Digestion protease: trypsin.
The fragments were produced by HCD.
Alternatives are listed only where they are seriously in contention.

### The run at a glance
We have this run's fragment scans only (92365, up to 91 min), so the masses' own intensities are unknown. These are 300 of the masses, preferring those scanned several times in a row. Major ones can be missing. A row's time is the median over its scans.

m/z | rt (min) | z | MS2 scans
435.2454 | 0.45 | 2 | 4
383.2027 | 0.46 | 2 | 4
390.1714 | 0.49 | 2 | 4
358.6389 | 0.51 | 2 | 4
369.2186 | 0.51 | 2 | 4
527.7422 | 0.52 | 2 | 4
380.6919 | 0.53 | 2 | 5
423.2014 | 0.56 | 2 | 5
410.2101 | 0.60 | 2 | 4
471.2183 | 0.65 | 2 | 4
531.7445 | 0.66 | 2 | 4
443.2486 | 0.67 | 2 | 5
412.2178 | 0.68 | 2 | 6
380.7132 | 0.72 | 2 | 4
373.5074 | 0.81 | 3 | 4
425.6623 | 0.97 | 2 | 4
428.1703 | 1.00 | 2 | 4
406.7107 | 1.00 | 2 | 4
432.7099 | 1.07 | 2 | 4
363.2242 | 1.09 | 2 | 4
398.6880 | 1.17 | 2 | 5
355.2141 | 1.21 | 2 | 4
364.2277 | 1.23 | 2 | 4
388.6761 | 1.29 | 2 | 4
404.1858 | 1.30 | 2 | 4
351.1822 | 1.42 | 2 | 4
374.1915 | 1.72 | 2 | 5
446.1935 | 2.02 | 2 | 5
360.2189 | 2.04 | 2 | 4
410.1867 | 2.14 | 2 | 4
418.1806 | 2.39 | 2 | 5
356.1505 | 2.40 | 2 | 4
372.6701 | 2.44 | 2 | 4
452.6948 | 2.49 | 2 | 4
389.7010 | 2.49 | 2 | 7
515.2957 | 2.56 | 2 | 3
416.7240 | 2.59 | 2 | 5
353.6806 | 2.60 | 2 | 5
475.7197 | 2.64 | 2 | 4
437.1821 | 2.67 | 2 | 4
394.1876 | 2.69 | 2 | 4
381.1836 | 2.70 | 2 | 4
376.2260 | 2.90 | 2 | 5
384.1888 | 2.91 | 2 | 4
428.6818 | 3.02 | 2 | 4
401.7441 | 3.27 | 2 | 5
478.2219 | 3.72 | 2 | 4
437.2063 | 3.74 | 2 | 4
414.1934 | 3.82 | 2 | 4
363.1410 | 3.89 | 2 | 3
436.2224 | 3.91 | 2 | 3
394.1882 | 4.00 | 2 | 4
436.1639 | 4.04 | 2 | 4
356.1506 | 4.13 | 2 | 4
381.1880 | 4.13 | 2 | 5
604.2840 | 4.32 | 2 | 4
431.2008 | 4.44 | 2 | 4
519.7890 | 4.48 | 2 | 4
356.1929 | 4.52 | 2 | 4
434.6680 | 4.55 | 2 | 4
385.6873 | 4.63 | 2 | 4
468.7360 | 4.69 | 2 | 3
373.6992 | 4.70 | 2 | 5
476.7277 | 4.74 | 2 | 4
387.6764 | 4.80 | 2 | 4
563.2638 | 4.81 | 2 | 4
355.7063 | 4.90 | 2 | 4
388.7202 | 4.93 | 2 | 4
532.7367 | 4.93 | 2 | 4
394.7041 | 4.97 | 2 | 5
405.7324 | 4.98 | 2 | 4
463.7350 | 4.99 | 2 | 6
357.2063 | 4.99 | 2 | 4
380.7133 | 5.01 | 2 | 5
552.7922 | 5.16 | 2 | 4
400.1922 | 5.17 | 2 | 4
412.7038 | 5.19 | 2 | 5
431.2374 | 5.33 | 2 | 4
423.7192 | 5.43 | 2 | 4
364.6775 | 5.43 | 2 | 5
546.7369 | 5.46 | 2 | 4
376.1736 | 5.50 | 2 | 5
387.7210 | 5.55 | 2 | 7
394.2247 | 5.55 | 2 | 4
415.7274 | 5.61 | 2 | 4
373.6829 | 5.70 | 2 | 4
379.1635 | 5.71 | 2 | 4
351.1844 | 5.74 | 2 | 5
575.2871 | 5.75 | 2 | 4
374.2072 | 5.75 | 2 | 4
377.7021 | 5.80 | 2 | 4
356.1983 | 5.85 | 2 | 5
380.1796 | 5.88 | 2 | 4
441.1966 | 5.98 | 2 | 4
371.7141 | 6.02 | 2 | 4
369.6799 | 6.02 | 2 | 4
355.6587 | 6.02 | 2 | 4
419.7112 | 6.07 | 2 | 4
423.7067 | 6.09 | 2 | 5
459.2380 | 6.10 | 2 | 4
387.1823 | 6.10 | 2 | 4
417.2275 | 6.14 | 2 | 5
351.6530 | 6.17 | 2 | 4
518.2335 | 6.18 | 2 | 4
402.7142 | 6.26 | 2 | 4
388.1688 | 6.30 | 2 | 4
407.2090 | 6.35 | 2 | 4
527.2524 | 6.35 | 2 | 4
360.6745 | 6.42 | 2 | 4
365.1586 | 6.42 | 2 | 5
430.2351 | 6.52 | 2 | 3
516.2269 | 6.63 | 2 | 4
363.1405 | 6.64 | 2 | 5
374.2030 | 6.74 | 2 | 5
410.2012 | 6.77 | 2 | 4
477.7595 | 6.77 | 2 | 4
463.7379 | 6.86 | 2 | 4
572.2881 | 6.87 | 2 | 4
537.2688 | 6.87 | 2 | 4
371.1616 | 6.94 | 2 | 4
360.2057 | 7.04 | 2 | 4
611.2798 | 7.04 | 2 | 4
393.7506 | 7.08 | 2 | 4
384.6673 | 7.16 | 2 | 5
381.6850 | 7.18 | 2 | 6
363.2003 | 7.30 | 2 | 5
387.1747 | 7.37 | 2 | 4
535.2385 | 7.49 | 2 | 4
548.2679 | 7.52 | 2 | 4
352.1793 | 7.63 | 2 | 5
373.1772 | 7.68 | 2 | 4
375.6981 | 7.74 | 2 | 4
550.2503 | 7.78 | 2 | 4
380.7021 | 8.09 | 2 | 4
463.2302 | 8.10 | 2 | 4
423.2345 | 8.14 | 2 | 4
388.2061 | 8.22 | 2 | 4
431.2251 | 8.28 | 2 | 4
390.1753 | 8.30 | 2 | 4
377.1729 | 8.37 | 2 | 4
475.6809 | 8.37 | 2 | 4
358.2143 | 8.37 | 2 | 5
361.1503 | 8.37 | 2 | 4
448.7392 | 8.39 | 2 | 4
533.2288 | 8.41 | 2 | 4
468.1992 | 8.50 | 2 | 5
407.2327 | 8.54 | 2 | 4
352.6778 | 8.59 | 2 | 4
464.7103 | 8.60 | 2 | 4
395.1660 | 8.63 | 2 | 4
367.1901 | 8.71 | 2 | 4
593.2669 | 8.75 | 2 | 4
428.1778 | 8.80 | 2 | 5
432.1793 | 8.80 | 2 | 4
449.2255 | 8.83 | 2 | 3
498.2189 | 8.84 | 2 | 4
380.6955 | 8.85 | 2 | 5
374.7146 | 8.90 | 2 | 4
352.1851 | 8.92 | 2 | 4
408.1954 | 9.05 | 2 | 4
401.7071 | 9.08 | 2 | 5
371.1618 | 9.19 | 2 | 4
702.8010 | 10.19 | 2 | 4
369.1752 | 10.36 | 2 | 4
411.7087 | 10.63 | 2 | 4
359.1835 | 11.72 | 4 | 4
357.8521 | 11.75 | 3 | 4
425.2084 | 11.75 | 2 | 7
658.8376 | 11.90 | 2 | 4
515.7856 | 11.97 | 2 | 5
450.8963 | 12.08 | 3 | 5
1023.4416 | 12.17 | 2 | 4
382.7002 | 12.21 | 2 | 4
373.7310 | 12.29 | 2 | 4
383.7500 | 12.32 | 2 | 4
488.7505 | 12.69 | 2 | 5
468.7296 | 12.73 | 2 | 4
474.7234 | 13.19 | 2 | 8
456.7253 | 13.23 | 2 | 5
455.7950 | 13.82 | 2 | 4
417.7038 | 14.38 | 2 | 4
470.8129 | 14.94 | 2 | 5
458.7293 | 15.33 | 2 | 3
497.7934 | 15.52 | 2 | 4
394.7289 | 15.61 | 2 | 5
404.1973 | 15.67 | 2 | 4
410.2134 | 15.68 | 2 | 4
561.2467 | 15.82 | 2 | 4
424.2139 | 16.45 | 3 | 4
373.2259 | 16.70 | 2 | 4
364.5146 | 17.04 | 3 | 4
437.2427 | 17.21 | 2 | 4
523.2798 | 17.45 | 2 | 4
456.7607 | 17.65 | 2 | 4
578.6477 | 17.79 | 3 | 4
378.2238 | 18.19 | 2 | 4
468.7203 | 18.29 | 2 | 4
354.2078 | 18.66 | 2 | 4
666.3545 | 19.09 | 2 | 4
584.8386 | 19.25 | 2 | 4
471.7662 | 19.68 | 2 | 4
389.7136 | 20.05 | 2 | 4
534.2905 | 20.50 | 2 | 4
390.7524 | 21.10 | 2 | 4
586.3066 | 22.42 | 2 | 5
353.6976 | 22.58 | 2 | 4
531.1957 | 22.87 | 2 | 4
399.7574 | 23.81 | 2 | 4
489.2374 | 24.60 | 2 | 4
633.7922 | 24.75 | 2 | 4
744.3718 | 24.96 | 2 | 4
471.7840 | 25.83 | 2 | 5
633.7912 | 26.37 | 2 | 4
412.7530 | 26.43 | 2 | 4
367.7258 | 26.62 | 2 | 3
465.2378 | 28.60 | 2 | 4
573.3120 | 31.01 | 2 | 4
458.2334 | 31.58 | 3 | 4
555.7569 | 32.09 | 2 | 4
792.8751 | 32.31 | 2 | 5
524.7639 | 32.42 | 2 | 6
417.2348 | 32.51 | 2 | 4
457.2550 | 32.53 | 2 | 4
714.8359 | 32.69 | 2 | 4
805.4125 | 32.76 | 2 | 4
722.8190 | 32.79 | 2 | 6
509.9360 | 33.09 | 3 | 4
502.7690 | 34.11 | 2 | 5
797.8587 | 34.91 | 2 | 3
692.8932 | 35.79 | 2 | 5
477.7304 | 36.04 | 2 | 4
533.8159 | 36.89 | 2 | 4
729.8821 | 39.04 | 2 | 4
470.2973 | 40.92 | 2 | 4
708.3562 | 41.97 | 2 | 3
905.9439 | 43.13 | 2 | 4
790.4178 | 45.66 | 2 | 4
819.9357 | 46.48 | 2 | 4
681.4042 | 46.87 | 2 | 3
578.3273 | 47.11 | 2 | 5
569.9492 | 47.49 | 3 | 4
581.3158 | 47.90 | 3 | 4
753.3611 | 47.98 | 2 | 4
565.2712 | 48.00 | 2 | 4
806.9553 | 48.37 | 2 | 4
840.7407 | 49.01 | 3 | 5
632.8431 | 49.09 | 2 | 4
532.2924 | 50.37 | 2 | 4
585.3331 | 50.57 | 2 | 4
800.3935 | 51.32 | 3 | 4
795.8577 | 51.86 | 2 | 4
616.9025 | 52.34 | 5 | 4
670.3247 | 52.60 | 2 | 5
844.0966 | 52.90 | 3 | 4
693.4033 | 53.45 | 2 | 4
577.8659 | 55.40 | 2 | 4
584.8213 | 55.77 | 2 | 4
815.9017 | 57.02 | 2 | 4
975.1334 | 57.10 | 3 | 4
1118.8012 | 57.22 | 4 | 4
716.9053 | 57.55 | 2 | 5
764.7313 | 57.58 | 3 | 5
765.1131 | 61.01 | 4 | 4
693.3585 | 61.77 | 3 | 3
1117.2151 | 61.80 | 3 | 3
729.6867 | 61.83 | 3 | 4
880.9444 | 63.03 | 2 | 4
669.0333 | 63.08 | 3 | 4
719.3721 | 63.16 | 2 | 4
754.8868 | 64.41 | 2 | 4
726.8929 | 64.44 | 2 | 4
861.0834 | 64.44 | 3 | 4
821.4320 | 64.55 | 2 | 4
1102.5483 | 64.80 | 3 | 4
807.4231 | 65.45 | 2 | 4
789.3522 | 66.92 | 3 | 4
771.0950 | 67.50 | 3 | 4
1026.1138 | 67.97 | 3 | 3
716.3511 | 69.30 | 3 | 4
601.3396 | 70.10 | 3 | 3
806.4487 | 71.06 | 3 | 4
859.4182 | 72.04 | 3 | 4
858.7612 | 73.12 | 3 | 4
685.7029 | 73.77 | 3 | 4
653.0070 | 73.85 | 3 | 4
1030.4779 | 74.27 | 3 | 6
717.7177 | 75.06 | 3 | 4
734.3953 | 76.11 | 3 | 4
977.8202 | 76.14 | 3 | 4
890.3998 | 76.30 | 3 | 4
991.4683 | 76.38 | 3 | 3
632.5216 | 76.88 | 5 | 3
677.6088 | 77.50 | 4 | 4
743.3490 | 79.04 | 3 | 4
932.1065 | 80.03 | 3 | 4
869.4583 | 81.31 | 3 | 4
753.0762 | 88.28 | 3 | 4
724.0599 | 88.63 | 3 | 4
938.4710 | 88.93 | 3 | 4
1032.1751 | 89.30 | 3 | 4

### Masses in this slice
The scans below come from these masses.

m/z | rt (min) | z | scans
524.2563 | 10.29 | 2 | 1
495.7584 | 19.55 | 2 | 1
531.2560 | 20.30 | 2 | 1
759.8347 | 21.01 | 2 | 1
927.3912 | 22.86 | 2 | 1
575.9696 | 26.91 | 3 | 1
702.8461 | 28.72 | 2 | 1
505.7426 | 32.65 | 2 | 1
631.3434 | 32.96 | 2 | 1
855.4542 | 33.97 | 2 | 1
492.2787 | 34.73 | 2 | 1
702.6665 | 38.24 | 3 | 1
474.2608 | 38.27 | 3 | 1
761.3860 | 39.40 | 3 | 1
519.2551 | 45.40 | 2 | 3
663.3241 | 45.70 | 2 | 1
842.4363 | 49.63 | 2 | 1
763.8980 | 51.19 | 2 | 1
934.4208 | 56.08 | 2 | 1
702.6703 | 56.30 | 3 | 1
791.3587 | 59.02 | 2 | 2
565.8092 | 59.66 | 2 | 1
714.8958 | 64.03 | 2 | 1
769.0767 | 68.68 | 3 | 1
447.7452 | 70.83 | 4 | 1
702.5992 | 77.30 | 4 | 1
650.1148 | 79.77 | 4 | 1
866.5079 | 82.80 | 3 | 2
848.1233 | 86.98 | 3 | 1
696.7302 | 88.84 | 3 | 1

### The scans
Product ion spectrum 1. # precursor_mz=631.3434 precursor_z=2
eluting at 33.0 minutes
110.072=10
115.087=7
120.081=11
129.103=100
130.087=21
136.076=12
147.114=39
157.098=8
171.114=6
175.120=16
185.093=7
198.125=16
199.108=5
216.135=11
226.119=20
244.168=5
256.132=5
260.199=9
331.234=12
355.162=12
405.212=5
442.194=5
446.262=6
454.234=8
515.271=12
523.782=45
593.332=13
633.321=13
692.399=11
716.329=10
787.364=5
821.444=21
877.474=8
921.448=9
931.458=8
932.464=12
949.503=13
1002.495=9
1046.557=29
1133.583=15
Assignment: KSPQEVFDALK
How sure: 50%
Close rivals: KSPQEVFDAIK (50%)
I/L variants: identical fragment masses.
Marked peaks under the best match:
mz,ion
129.103,y1-H2O
523.782,y9²⁺
147.114,y1
1046.557,y9
821.444,y7
130.087,y1-NH3
226.119,int(PQ)
198.125,b2-H2O
1133.583,y10
949.503,y8
593.332,y5
355.162,int(PQE)
331.234,y3
515.271,y9-NH3²⁺
692.399,y6
120.081,immonium F
216.135,b2
716.329,int(PQEVFD)
260.199,y2
1002.495,b9
931.458,b8
157.098,int(SP-CO)
454.234,int(PQEV)
185.093,int(SP)
446.262,y4
199.108,b2-NH3
442.194,int(SPQE)

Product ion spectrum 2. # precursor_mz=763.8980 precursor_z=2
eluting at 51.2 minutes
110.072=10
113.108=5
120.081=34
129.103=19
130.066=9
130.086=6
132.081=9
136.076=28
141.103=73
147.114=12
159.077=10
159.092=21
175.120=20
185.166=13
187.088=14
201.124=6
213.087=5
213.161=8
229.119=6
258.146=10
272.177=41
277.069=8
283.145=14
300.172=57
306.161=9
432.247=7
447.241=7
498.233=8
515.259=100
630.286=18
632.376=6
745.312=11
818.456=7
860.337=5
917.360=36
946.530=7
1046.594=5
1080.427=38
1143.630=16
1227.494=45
Assignment: LVYFSVLSNENNK
How sure: 60%
Close rivals: nothing close
Marked peaks:
mz,ion
120.081,immonium F
136.076,immonium Y
129.103,y1-H2O
185.166,a2
147.114,y1
213.161,b2
130.086,y1-NH3
Likely interfering peptide: IWFYGDDDPNER, charge 2, m/z 763.83; its peaks: y1 175.120, b2 300.172, b3 447.241, y4 515.259, y5 630.286, y6 745.312, y7 860.337, y8 917.360, y9 1080.427, y10 1227.494

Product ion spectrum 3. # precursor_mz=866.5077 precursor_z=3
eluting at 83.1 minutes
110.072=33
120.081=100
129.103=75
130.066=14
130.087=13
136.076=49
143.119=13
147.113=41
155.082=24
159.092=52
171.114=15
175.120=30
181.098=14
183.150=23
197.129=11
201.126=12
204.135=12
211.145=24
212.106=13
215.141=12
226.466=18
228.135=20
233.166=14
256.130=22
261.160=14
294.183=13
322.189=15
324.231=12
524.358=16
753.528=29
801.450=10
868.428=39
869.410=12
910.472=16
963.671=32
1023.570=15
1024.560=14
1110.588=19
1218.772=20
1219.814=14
Assignment: FINDLHGLISPTAPGTPLPLILLGK
How sure: 90%
Close rivals: nothing close
Marked peaks:
mz,ion
120.081,immonium F
129.103,y1-H2O
147.113,y1
110.072,immonium H
963.671,y9
753.528,y7
256.130,int(PGT)
1218.772,y12
1110.588,b10
910.472,b8
1023.570,b9
233.166,a2
261.160,b2
130.087,y1-NH3
204.135,y2
324.231,int(LPL)

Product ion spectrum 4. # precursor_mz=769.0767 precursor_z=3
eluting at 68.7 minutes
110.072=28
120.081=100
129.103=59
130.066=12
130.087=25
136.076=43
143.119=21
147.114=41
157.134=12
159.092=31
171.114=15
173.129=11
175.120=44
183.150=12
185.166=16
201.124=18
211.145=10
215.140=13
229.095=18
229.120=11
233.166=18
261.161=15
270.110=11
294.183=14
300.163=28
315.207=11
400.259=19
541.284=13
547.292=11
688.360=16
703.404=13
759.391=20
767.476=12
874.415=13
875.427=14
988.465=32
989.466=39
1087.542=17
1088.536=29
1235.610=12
Assignment: KEFKIDELLEEDLSGLGLEK
How sure: 60%
Close rivals: nothing close
Marked peaks:
mz,ion
120.081,immonium F
129.103,y1-H2O
147.114,y1
130.087,y1-NH3
703.404,y7
130.066,y2-NH3²⁺

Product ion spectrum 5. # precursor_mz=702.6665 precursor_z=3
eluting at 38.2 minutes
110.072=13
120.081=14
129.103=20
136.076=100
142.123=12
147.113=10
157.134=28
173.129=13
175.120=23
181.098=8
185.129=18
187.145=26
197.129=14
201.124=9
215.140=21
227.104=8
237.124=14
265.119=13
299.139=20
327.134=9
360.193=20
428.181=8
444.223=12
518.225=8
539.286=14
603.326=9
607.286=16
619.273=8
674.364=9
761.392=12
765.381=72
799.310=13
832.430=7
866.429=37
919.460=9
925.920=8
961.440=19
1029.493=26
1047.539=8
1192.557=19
Assignment: ALAGDKDEAFFSASAAAQASR with a sodium ion in place of a proton (+21.982 Da); the site is not settled
How sure: 40%
Close rivals: nothing close
Marked peaks:
mz,ion
157.134,a2
175.120,y1
961.440,y19²⁺
185.129,b2
539.286,b6-NH3
120.081,immonium F
761.392,y8
444.223,y4-NH3
603.326,y6
674.364,y7
919.460,y10
925.920,y18²⁺
832.430,y9

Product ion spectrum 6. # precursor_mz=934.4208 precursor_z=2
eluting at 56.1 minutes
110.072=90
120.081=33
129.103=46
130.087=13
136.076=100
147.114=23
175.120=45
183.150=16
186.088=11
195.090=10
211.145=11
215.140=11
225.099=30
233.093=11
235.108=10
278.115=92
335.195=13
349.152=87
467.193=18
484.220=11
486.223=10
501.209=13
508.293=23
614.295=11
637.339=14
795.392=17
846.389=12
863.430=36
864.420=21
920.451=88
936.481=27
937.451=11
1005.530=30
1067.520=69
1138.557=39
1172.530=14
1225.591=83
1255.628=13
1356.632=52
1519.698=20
Assignment: YNAYMSAFGPEEGYLR
How sure: 99%
Close rivals: nothing close
Marked peaks:
mz,ion
136.076,immonium Y
278.115,b2
920.451,y8
349.152,b3
1225.591,y11
1067.520,y9
1356.632,y12
175.120,y1
1138.557,y10
863.430,y7
120.081,immonium F
508.293,y4
1519.698,y13
637.339,y5
186.088,int(NA)
235.108,int(AY)

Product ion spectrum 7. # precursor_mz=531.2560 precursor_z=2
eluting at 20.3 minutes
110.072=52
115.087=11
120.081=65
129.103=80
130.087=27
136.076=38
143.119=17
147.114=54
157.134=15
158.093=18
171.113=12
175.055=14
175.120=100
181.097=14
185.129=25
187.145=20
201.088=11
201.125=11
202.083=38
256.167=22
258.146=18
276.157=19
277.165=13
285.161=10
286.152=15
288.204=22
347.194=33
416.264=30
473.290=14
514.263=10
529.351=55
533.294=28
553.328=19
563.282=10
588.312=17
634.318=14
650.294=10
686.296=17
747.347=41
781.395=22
Assignment: SNLPAESMGR
How sure: 90%
Close rivals: nothing close
Marked peaks:
mz,ion
175.120,y1
747.347,y7
202.083,b2
158.093,y1-NH3
650.294,y6

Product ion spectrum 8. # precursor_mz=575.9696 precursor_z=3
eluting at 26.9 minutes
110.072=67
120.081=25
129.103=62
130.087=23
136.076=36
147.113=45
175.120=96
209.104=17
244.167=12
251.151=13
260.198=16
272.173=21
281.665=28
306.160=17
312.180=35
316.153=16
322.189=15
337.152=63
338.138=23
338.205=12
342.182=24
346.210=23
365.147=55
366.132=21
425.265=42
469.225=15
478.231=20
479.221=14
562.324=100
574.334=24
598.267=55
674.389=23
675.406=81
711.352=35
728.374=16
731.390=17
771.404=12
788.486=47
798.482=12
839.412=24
Assignment: AHLM[+15.9949]EIQVNGGTIAQK
How sure: 99%
Close rivals: nothing close
Marked peaks:
mz,ion
110.072,immonium H
129.103,y1-H2O
598.267,b5
147.113,y1
711.352,b6
342.182,int(QVN)
839.412,b7
674.389,y7
346.210,y3
130.087,y1-NH3
209.104,b2
469.225,b4
322.189,b3
771.404,y8-NH3

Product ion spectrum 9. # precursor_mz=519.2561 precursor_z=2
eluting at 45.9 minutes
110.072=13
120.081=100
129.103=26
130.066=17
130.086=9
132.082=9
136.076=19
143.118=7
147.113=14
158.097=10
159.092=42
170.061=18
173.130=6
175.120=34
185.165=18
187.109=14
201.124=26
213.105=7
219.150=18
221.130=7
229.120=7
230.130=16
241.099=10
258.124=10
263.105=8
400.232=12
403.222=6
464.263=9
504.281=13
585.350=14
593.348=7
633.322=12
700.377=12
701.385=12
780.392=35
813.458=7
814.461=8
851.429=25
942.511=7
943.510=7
Assignment: WAFETLDR
How sure: 99%
Close rivals: nothing close
Marked peaks:
mz,ion
120.081,immonium F
159.092,immonium W
780.392,y6
175.120,y1
201.124,int(LD-CO)
851.429,y7
230.130,a2
504.281,y4
633.322,y5
258.124,b2
229.120,int(LD)

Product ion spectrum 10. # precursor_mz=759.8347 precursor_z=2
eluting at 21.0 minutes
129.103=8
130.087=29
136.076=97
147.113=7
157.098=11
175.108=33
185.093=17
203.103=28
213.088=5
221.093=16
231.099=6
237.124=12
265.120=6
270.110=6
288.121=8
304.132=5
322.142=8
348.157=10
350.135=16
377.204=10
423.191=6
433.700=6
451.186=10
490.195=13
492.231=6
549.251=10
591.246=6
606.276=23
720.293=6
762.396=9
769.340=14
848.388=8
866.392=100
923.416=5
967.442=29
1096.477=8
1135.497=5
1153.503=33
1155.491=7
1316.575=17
Assignment: TTYGETPYGGDTEK
How sure: 99%
Close rivals: nothing close
Marked peaks:
mz,ion
866.392,y8
136.076,immonium Y
175.108,a2
1153.503,y11
130.087,y1-NH3
967.442,y9
203.103,b2
606.276,y6
185.093,b2-H2O
1316.575,y12
350.135,int(YGE)
221.093,int(YG)
769.340,y7
490.195,int(PYGGD)
237.124,int(TY-CO)
451.186,int(TYGE)
377.204,y3
549.251,y5
348.157,b3-H2O
129.103,y1-H2O
288.121,int(GET)
848.388,y8-H2O
1096.477,y10
322.142,int(TYG)
147.113,y1
433.700,y8²⁺
270.110,int(GET-H2O)
265.120,int(TY)
591.246,int(PYGGDT)
423.191,b4
492.231,y4
231.099,int(ET)
213.088,int(ET-H2O)
1135.497,y11-H2O
304.132,int(TYG-H2O)

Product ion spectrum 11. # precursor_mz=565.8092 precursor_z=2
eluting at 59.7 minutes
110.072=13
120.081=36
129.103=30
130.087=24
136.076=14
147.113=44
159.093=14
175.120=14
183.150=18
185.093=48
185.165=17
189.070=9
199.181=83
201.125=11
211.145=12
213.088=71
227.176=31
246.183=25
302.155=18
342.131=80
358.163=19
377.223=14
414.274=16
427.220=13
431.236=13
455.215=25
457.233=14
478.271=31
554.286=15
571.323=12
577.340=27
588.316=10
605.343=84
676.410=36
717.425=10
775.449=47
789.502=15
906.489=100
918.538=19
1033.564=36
Assignment: PDEIVVTMVK
How sure: 99%
Close rivals: nothing close
Marked peaks:
mz,ion
342.131,b3
213.088,b2
185.093,a2
147.113,y1
676.410,y6
1033.564,y9
478.271,y4
129.103,y1-H2O
577.340,y5
246.183,y2
455.215,b4
130.087,y1-NH3
358.163,int(DEI)
918.538,y8
554.286,b5
377.223,y3
457.233,int(DEIV)
427.220,a4
431.236,int(VVTM)
201.125,int(VT)

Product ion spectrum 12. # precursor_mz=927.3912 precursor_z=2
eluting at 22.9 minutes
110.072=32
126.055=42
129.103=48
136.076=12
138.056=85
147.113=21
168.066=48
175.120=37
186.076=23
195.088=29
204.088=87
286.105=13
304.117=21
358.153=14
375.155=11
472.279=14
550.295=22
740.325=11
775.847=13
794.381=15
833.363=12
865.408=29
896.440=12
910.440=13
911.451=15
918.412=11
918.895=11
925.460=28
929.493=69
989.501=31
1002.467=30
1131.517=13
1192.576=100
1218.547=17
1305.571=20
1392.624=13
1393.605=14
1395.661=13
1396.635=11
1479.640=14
Assignment: STDASSSSEHAEDVFER
How sure: 99%
Close rivals: nothing close
Marked peaks:
mz,ion
175.120,y1
110.072,immonium H
1002.467,y8
865.408,y7
550.295,y4
304.117,b3
1305.571,y11
1218.547,y10
794.381,y6
1479.640,y13
1131.517,y9
1392.624,y12
775.847,y14²⁺
286.105,b3-H2O
833.363,y15²⁺
375.155,b4
918.895,precursor-NH3²⁺
740.325,y13²⁺

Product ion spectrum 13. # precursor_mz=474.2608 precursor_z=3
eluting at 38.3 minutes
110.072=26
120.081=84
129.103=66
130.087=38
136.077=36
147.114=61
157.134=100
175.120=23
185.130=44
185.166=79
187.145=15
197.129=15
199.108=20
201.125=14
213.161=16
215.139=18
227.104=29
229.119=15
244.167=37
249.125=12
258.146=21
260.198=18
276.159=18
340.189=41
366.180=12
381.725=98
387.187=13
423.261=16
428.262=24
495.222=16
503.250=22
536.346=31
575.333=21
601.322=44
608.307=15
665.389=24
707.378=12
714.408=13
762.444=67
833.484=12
Assignment: LVEIDHLPVEEK
How sure: 90%
Close rivals: nothing close
Marked peaks:
mz,ion
185.166,a2
129.103,y1-H2O
147.114,y1
601.322,y5
130.087,y1-NH3
110.072,immonium H
258.146,y2-H2O
276.159,y2
213.161,b2
495.222,int(EIDH)
714.408,y6
387.187,y3-H2O
366.180,int(IDH)
707.378,b6
Likely interfering peptide: IAPELYLK, charge 2, m/z 473.78; its peaks: b2 185.130, y2 260.198, y3 423.261, y4 536.346, y5 665.389, y6 762.444, y7 833.484

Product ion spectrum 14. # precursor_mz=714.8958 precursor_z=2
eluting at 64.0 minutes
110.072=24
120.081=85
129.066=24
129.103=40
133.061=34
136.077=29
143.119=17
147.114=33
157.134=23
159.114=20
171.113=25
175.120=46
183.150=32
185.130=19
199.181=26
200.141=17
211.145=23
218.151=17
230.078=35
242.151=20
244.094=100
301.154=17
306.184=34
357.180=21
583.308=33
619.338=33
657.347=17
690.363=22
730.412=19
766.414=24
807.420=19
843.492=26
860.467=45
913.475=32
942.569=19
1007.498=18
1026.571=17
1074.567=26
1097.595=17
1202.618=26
Assignment: LLQDVGLWISER
How sure: 90%
Close rivals: nothing close
Marked peaks:
mz,ion
175.120,y1
860.467,y7
199.181,a2
1202.618,y10
1074.567,y9
690.363,y5

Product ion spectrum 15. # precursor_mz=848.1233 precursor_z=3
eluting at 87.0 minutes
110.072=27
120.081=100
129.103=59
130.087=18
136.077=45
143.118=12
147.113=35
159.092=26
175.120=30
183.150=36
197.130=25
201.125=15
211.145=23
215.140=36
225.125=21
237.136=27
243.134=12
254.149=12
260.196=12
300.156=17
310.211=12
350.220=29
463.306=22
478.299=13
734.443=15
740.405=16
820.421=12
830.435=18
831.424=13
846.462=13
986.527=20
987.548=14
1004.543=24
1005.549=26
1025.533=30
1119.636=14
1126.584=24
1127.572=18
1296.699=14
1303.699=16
Assignment: VHILPIDDTIEGLTGDLFDAFLK
How sure: 99%
Close rivals: nothing close
Marked peaks:
mz,ion
120.081,immonium F
129.103,y1-H2O
183.150,int(LP-CO)
215.140,int(TI)
147.113,y1
1025.533,y9
350.220,b3
110.072,immonium H
237.136,b2
1005.549,b9 M+1
197.130,int(TI-H2O)
1004.543,b9
1126.584,y10
211.145,int(LP)
463.306,b4
225.125,int(IE-H2O)
986.527,b9-H2O
130.087,y1-NH3
300.156,int(IEG)
740.405,y6
1303.699,b12
1296.699,y12
478.299,y4
260.196,y2
243.134,int(IE)

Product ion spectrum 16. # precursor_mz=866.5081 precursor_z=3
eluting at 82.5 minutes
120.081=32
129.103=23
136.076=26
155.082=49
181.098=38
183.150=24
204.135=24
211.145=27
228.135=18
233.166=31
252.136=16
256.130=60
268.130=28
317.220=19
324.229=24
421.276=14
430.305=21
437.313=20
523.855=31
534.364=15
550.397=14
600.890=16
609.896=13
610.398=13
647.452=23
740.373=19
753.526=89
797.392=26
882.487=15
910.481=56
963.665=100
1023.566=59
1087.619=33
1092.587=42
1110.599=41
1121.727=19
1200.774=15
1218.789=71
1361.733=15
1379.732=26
The same precursor as scan 3. The peaks in common include that scan's b8, b9, b10, y2, y7, y9 and y12.
Assignment: FINDLHGLISPTAPGTPLPLILLGK
How sure: 99%
Close rivals: nothing close
Marked peaks:
mz,ion
963.665,y9
753.526,y7
1218.789,y12
256.130,int(PGT)
1023.566,b9
910.481,b8
155.082,int(PG)
1092.587,b10-H2O
1110.599,b10
120.081,immonium F
233.166,a2
523.855,y10-H2O²⁺
211.145,int(PL)
1379.732,b13
797.392,b7
204.135,y2
183.150,int(PL-CO)
324.229,int(LPL)
129.103,y1-H2O
647.452,int(PLPLIL)
430.305,y4
437.313,int(LPLI)
740.373,b6
1121.727,y11
317.220,y3
228.135,int(IN)
600.890,y12-H2O²⁺
534.364,int(PLPLI)
882.487,a8
1361.733,b13-H2O
1200.774,y12-H2O
550.397,int(PLILL)
610.398,y12²⁺ M+1
609.896,y12²⁺

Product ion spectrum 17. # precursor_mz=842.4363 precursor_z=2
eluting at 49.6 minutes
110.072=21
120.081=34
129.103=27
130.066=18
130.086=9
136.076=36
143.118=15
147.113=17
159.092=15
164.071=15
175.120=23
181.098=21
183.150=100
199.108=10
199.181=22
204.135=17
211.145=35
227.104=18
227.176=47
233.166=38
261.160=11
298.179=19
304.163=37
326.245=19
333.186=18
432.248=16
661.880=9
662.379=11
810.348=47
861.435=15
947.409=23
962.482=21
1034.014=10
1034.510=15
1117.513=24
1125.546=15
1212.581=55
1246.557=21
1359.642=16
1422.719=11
Assignment: FIPISYTSENVVEGK isolated at M+1
How sure: 99%
Close rivals: nothing close
Marked peaks:
mz,ion
1212.581,y11
233.166,a2
136.076,immonium Y
120.081,immonium F
129.103,y1-H2O
962.482,y9
298.179,int(PIS)
147.113,y1
204.135,y2
432.248,y4
1125.546,y10
861.435,y8
1422.719,y13
261.160,b2
130.086,y1-NH3

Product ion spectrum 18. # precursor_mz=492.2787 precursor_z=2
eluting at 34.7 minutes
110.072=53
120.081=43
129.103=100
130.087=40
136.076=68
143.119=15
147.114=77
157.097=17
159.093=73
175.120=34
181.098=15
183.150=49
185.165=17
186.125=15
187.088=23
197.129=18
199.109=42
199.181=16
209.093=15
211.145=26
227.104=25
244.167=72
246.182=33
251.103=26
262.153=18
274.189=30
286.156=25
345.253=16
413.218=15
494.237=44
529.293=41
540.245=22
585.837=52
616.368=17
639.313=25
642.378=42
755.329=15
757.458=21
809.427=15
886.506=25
Assignment: PENQAVVVK
How sure: 99%
Close rivals: nothing close
Marked peaks:
mz,ion
129.103,y1-H2O
147.114,y1
199.109,a2
130.087,y1-NH3
246.182,y2
227.104,b2
886.506,y8
639.313,b6
540.245,b5
757.458,y7
345.253,y3
209.093,b2-H2O
413.218,int(NQAV)

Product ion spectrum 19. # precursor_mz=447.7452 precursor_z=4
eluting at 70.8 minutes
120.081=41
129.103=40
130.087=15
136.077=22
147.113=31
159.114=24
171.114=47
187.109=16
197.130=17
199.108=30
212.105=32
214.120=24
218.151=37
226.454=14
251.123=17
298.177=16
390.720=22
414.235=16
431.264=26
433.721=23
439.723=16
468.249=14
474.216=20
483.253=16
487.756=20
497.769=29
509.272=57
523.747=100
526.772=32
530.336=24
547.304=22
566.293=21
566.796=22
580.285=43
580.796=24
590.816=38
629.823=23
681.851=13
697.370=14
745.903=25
Assignment: VPTPNVSVVDLVVNVAK, carrying a calcium ion in place of two protons (+37.947 Da) at an undetermined site
How sure: 90%
Close rivals: nothing close
Marked peaks:
mz,ion
509.272,b5
129.103,y1-H2O
590.816,y11²⁺
218.151,y2
147.113,y1
497.769,y9²⁺
431.264,y4
745.903,y14²⁺
530.336,y5
159.114,y3²⁺
547.304,y10²⁺
197.130,b2
414.235,y4-NH3
298.177,b3
439.723,y8-NH3²⁺
130.087,y1-NH3
697.370,y13²⁺

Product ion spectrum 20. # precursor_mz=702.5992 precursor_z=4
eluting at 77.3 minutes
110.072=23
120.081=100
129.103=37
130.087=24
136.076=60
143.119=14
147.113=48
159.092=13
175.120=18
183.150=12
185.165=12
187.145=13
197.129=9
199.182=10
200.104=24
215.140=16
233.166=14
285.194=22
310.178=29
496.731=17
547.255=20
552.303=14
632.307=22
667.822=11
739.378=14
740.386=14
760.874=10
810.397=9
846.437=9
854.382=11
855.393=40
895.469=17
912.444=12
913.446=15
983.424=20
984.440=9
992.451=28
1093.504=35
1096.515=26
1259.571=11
Assignment: no peptide assigned

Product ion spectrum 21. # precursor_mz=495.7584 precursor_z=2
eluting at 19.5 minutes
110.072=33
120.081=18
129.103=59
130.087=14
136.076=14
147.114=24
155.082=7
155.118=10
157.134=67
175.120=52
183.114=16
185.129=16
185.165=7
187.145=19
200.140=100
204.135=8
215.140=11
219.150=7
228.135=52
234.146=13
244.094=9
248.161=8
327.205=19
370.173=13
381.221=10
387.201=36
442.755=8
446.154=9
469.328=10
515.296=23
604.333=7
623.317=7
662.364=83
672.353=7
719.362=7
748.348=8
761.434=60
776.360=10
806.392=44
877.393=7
Assignment: ALSDDQLTK
How sure: 95%
Close rivals: nothing close
Marked peaks:
mz,ion
157.134,a2
129.103,y1-H2O
806.392,y7
147.114,y1
185.129,b2
130.087,y1-NH3
446.154,int(SDDQ)
248.161,y2
719.362,y6
604.333,y5

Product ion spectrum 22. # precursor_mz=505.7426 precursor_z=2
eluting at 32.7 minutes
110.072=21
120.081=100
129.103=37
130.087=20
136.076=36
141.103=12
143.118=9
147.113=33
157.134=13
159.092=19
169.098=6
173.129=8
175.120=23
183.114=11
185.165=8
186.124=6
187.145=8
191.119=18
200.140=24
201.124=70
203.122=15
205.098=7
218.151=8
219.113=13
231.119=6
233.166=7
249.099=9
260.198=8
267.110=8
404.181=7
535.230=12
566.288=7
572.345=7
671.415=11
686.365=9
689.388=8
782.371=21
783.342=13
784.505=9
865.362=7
Assignment: DITDNFGTK
How sure: 90%
Close rivals: nothing close
Marked peaks:
mz,ion
120.081,immonium F
201.124,a2
129.103,y1-H2O
147.113,y1
782.371,y7
130.087,y1-NH3
566.288,y5

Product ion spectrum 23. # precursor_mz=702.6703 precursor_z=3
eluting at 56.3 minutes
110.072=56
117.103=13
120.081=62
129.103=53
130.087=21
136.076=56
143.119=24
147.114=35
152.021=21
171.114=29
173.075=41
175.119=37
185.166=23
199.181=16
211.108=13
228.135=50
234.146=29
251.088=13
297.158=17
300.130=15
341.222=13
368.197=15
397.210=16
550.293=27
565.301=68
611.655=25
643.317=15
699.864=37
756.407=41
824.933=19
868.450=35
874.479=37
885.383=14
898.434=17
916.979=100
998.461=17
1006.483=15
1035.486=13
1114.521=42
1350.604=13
Assignment: LGGNAMLVDAEHAFDPAYSK
How sure: 90%
Close rivals: nothing close
Marked peaks:
mz,ion
565.301,y5
120.081,immonium F
136.076,immonium Y
110.072,immonium H
129.103,y1-H2O
228.135,b3
756.407,b8
147.114,y1
171.114,b2
234.146,y2
143.119,a2
130.087,y1-NH3
898.434,y8
397.210,y3
300.130,int(GGNA)
1350.604,y12
1035.486,y9

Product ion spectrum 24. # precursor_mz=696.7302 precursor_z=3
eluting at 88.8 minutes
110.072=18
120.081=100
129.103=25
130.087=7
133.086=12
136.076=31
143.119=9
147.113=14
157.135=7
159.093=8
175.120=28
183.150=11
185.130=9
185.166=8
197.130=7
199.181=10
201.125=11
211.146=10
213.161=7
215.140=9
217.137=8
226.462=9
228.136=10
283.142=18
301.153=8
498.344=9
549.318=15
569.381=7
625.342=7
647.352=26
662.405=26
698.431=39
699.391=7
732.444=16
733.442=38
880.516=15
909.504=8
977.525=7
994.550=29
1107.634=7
Assignment: GDGVLLNQALINFALNFLR
How sure: 90%
Close rivals: nothing close
Marked peaks:
mz,ion
120.081,immonium F
733.442,y6
994.550,y8
175.120,y1
662.405,y5
880.516,y7
549.318,y4
228.136,int(LN)
185.130,int(AL)
185.166,int(VL-CO)
1107.634,y9
213.161,int(VL)
157.135,int(AL-CO)
977.525,y8-NH3

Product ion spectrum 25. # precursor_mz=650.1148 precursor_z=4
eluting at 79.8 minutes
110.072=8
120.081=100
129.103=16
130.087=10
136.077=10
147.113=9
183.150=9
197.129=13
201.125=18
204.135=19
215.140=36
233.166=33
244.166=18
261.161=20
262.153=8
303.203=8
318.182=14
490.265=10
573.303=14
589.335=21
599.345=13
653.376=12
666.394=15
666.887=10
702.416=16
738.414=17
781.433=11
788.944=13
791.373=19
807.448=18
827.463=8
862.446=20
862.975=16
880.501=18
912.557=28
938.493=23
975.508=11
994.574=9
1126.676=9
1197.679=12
Assignment: EIANGRLAMLAFLGFIVQHNVVGK
How sure: 90%
Close rivals: nothing close
Marked peaks:
mz,ion
120.081,immonium F
215.140,a2
938.493,b9-H2O
204.135,y2
807.448,b8-H2O
880.501,y8
129.103,y1-H2O
318.182,int(FLG)
599.345,y11²⁺
653.376,y6
1197.679,y11
781.433,y7
130.087,y1-NH3
147.113,y1
110.072,immonium H
303.203,y3
Likely interfering peptide: LFLSILHTIPLIVVESR, charge 3, m/z 650.73; its peaks: b2 261.161, y2 262.153, y4 490.265, y5 589.335, y6 702.416, y8 912.557

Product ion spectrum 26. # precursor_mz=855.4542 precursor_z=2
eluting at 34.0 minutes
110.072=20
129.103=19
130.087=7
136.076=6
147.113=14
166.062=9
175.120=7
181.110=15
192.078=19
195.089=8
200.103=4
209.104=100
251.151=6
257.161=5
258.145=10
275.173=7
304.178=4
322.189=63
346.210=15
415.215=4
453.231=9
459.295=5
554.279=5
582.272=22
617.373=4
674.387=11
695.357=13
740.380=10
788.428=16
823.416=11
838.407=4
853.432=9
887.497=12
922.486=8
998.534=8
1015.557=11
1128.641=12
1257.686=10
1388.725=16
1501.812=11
Relative to scan 8, this peptide measures about 15.99 Da lighter. The peaks in common include scan 8's b2, b3, y1, y3 and y7. Moved by the same mass: scan 8's b4 to 453.231, b5 to 582.272, b6 to 695.357, b7 to 823.416.
Assignment: AHLMEIQVNGGTIAQK
How sure: 99%
Close rivals: nothing close
Marked peaks:
mz,ion
209.104,b2
322.189,b3
582.272,b5
110.072,immonium H
129.103,y1-H2O
788.428,y8
1388.725,y13
346.210,y3
181.110,a2
147.113,y1
695.357,b6
887.497,y9
1128.641,y11
1015.557,y10
1501.812,y14
674.387,y7
823.416,b7
258.145,y2-NH3
1257.686,y12
453.231,b4
998.534,y10-NH3
922.486,b8
275.173,y2
130.087,y1-NH3
251.151,int(HL)
459.295,y4
257.161,y2-H2O
554.279,a5
200.103,int(AQ)
304.178,b3-H2O

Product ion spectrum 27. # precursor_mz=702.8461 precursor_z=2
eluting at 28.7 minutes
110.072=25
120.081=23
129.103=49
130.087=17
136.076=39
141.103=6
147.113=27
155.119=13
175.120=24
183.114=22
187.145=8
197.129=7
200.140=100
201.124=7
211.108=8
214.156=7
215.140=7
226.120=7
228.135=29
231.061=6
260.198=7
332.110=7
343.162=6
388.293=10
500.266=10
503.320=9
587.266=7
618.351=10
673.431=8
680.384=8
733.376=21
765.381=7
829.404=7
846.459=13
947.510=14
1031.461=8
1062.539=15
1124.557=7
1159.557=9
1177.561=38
Assignment: NLDDTIDDDKLK
How sure: 99%
Close rivals: nothing close
Marked peaks:
mz,ion
200.140,a2
129.103,y1-H2O
1177.561,y10
228.135,b2
147.113,y1
733.376,y6
130.087,y1-NH3
1062.539,y9
947.510,y8
846.459,y7
618.351,y5
388.293,y3
1159.557,y10-H2O
503.320,y4
211.108,b2-NH3
187.145,int(TI-CO)
332.110,int(DDT)
197.129,int(TI-H2O)
215.140,int(TI)
260.198,y2
343.162,b3
231.061,int(DD)

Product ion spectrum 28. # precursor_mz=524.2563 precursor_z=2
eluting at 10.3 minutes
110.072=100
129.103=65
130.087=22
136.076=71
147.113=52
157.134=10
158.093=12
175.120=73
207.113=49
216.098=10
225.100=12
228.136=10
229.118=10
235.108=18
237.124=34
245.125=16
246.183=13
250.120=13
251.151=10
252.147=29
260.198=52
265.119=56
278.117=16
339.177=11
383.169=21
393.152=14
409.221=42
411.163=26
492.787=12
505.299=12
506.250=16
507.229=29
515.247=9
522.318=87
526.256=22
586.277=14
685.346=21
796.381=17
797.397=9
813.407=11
Assignment: AYQVNGHMK
How sure: 99%
Close rivals: nothing close
Marked peaks:
mz,ion
110.072,immonium H
136.076,immonium Y
129.103,y1-H2O
147.113,y1
207.113,a2
130.087,y1-NH3
685.346,y6
235.108,b2
796.381,y7-NH3
586.277,y5
813.407,y7
515.247,precursor-H2O²⁺

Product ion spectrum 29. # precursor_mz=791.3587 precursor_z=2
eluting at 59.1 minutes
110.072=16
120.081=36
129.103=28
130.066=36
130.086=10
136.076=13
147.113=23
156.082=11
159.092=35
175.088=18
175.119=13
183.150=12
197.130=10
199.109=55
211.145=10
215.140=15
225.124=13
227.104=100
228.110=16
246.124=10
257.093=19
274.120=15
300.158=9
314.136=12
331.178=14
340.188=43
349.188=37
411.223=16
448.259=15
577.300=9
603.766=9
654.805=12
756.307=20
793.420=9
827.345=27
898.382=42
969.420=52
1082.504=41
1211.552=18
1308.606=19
Assignment: no peptide assigned

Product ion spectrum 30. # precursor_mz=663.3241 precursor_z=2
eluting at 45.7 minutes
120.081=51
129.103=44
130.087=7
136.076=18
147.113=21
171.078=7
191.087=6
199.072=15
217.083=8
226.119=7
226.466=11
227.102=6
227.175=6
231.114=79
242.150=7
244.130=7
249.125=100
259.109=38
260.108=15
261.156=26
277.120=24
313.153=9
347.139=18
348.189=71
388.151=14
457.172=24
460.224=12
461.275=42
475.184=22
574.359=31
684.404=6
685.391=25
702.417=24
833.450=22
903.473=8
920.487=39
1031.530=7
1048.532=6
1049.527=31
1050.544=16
Assignment: EFESMQLLSNK
How sure: 99%
Close rivals: nothing close
Marked peaks:
mz,ion
249.125,a2
348.189,y3
120.081,immonium F
129.103,y1-H2O
461.275,y4
920.487,y8
259.109,b2-H2O
574.359,y5
1049.527,y9
261.156,y2
685.391,y6-NH3
277.120,b2
702.417,y6
475.184,b4-H2O
833.450,y7
147.113,y1
347.139,int(SMQ)
260.108,int(MQ)
199.072,int(ES-H2O)
388.151,b3-H2O
460.224,int(SMQL)
217.083,int(ES)
903.473,y8-NH3
1031.530,y9-H2O
242.150,int(QL)
130.087,y1-NH3
244.130,y2-NH3
684.404,y6-H2O
227.175,int(LL)

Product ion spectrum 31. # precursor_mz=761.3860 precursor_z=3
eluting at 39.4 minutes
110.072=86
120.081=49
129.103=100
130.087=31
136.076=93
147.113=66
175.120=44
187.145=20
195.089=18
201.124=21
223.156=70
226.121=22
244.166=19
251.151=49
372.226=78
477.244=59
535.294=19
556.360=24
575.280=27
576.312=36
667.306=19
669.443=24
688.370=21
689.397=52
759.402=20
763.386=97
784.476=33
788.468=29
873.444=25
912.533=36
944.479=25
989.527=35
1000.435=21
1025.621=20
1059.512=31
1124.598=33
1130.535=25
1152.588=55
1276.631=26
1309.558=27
Assignment: HIAEDTFGEEQLQDIGRPVK
How sure: 99%
Close rivals: nothing close
Marked peaks:
mz,ion
129.103,y1-H2O
110.072,immonium H
223.156,a2
147.113,y1
251.151,b2
120.081,immonium F
912.533,y8
784.476,y7
130.087,y1-NH3
1059.512,b19-H2O²⁺
669.443,y6
556.360,y5
226.121,b4²⁺
1000.435,b9
1025.621,y9
667.306,b6

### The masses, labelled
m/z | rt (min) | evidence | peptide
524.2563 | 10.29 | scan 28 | AYQVNGHMK
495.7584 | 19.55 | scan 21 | ALSDDQLTK
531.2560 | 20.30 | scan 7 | SNLPAESMGR
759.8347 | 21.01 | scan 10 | TTYGETPYGGDTEK
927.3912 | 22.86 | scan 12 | STDASSSSEHAEDVFER
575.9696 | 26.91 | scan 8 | AHLM[+15.9949]EIQVNGGTIAQK
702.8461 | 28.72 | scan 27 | NLDDTIDDDKLK
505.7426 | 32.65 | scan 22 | DITDNFGTK
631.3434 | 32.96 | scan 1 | KSPQEVFDALK (I or L uncertain)
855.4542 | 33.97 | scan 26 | AHLMEIQVNGGTIAQK
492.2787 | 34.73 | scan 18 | PENQAVVVK
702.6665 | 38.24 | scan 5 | ALAGDKDEAFFSASAAAQASR with a sodium ion in place of a proton (+21.982 Da); the site is not settled (only a guess)
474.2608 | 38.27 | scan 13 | LVEIDHLPVEEK
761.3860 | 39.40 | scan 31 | HIAEDTFGEEQLQDIGRPVK
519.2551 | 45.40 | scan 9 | WAFETLDR
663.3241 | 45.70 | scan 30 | EFESMQLLSNK
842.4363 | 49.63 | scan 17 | FIPISYTSENVVEGK isolated at M+1
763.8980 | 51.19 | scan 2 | LVYFSVLSNENNK (uncertain)
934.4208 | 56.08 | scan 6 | YNAYMSAFGPEEGYLR
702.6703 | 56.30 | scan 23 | LGGNAMLVDAEHAFDPAYSK
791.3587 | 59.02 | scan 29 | unlabelled
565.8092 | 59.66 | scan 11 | PDEIVVTMVK
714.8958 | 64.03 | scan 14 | LLQDVGLWISER
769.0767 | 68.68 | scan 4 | KEFKIDELLEEDLSGLGLEK (uncertain)
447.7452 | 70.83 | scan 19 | VPTPNVSVVDLVVNVAK and a calcium ion in place of two protons (+37.947 Da), position not fixed by the fragments
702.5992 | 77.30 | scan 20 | unlabelled
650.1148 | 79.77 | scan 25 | EIANGRLAMLAFLGFIVQHNVVGK
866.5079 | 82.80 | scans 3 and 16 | FINDLHGLISPTAPGTPLPLILLGK
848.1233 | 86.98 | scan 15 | VHILPIDDTIEGLTGDLFDAFLK
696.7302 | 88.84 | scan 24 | GDGVLLNQALINFALNFLR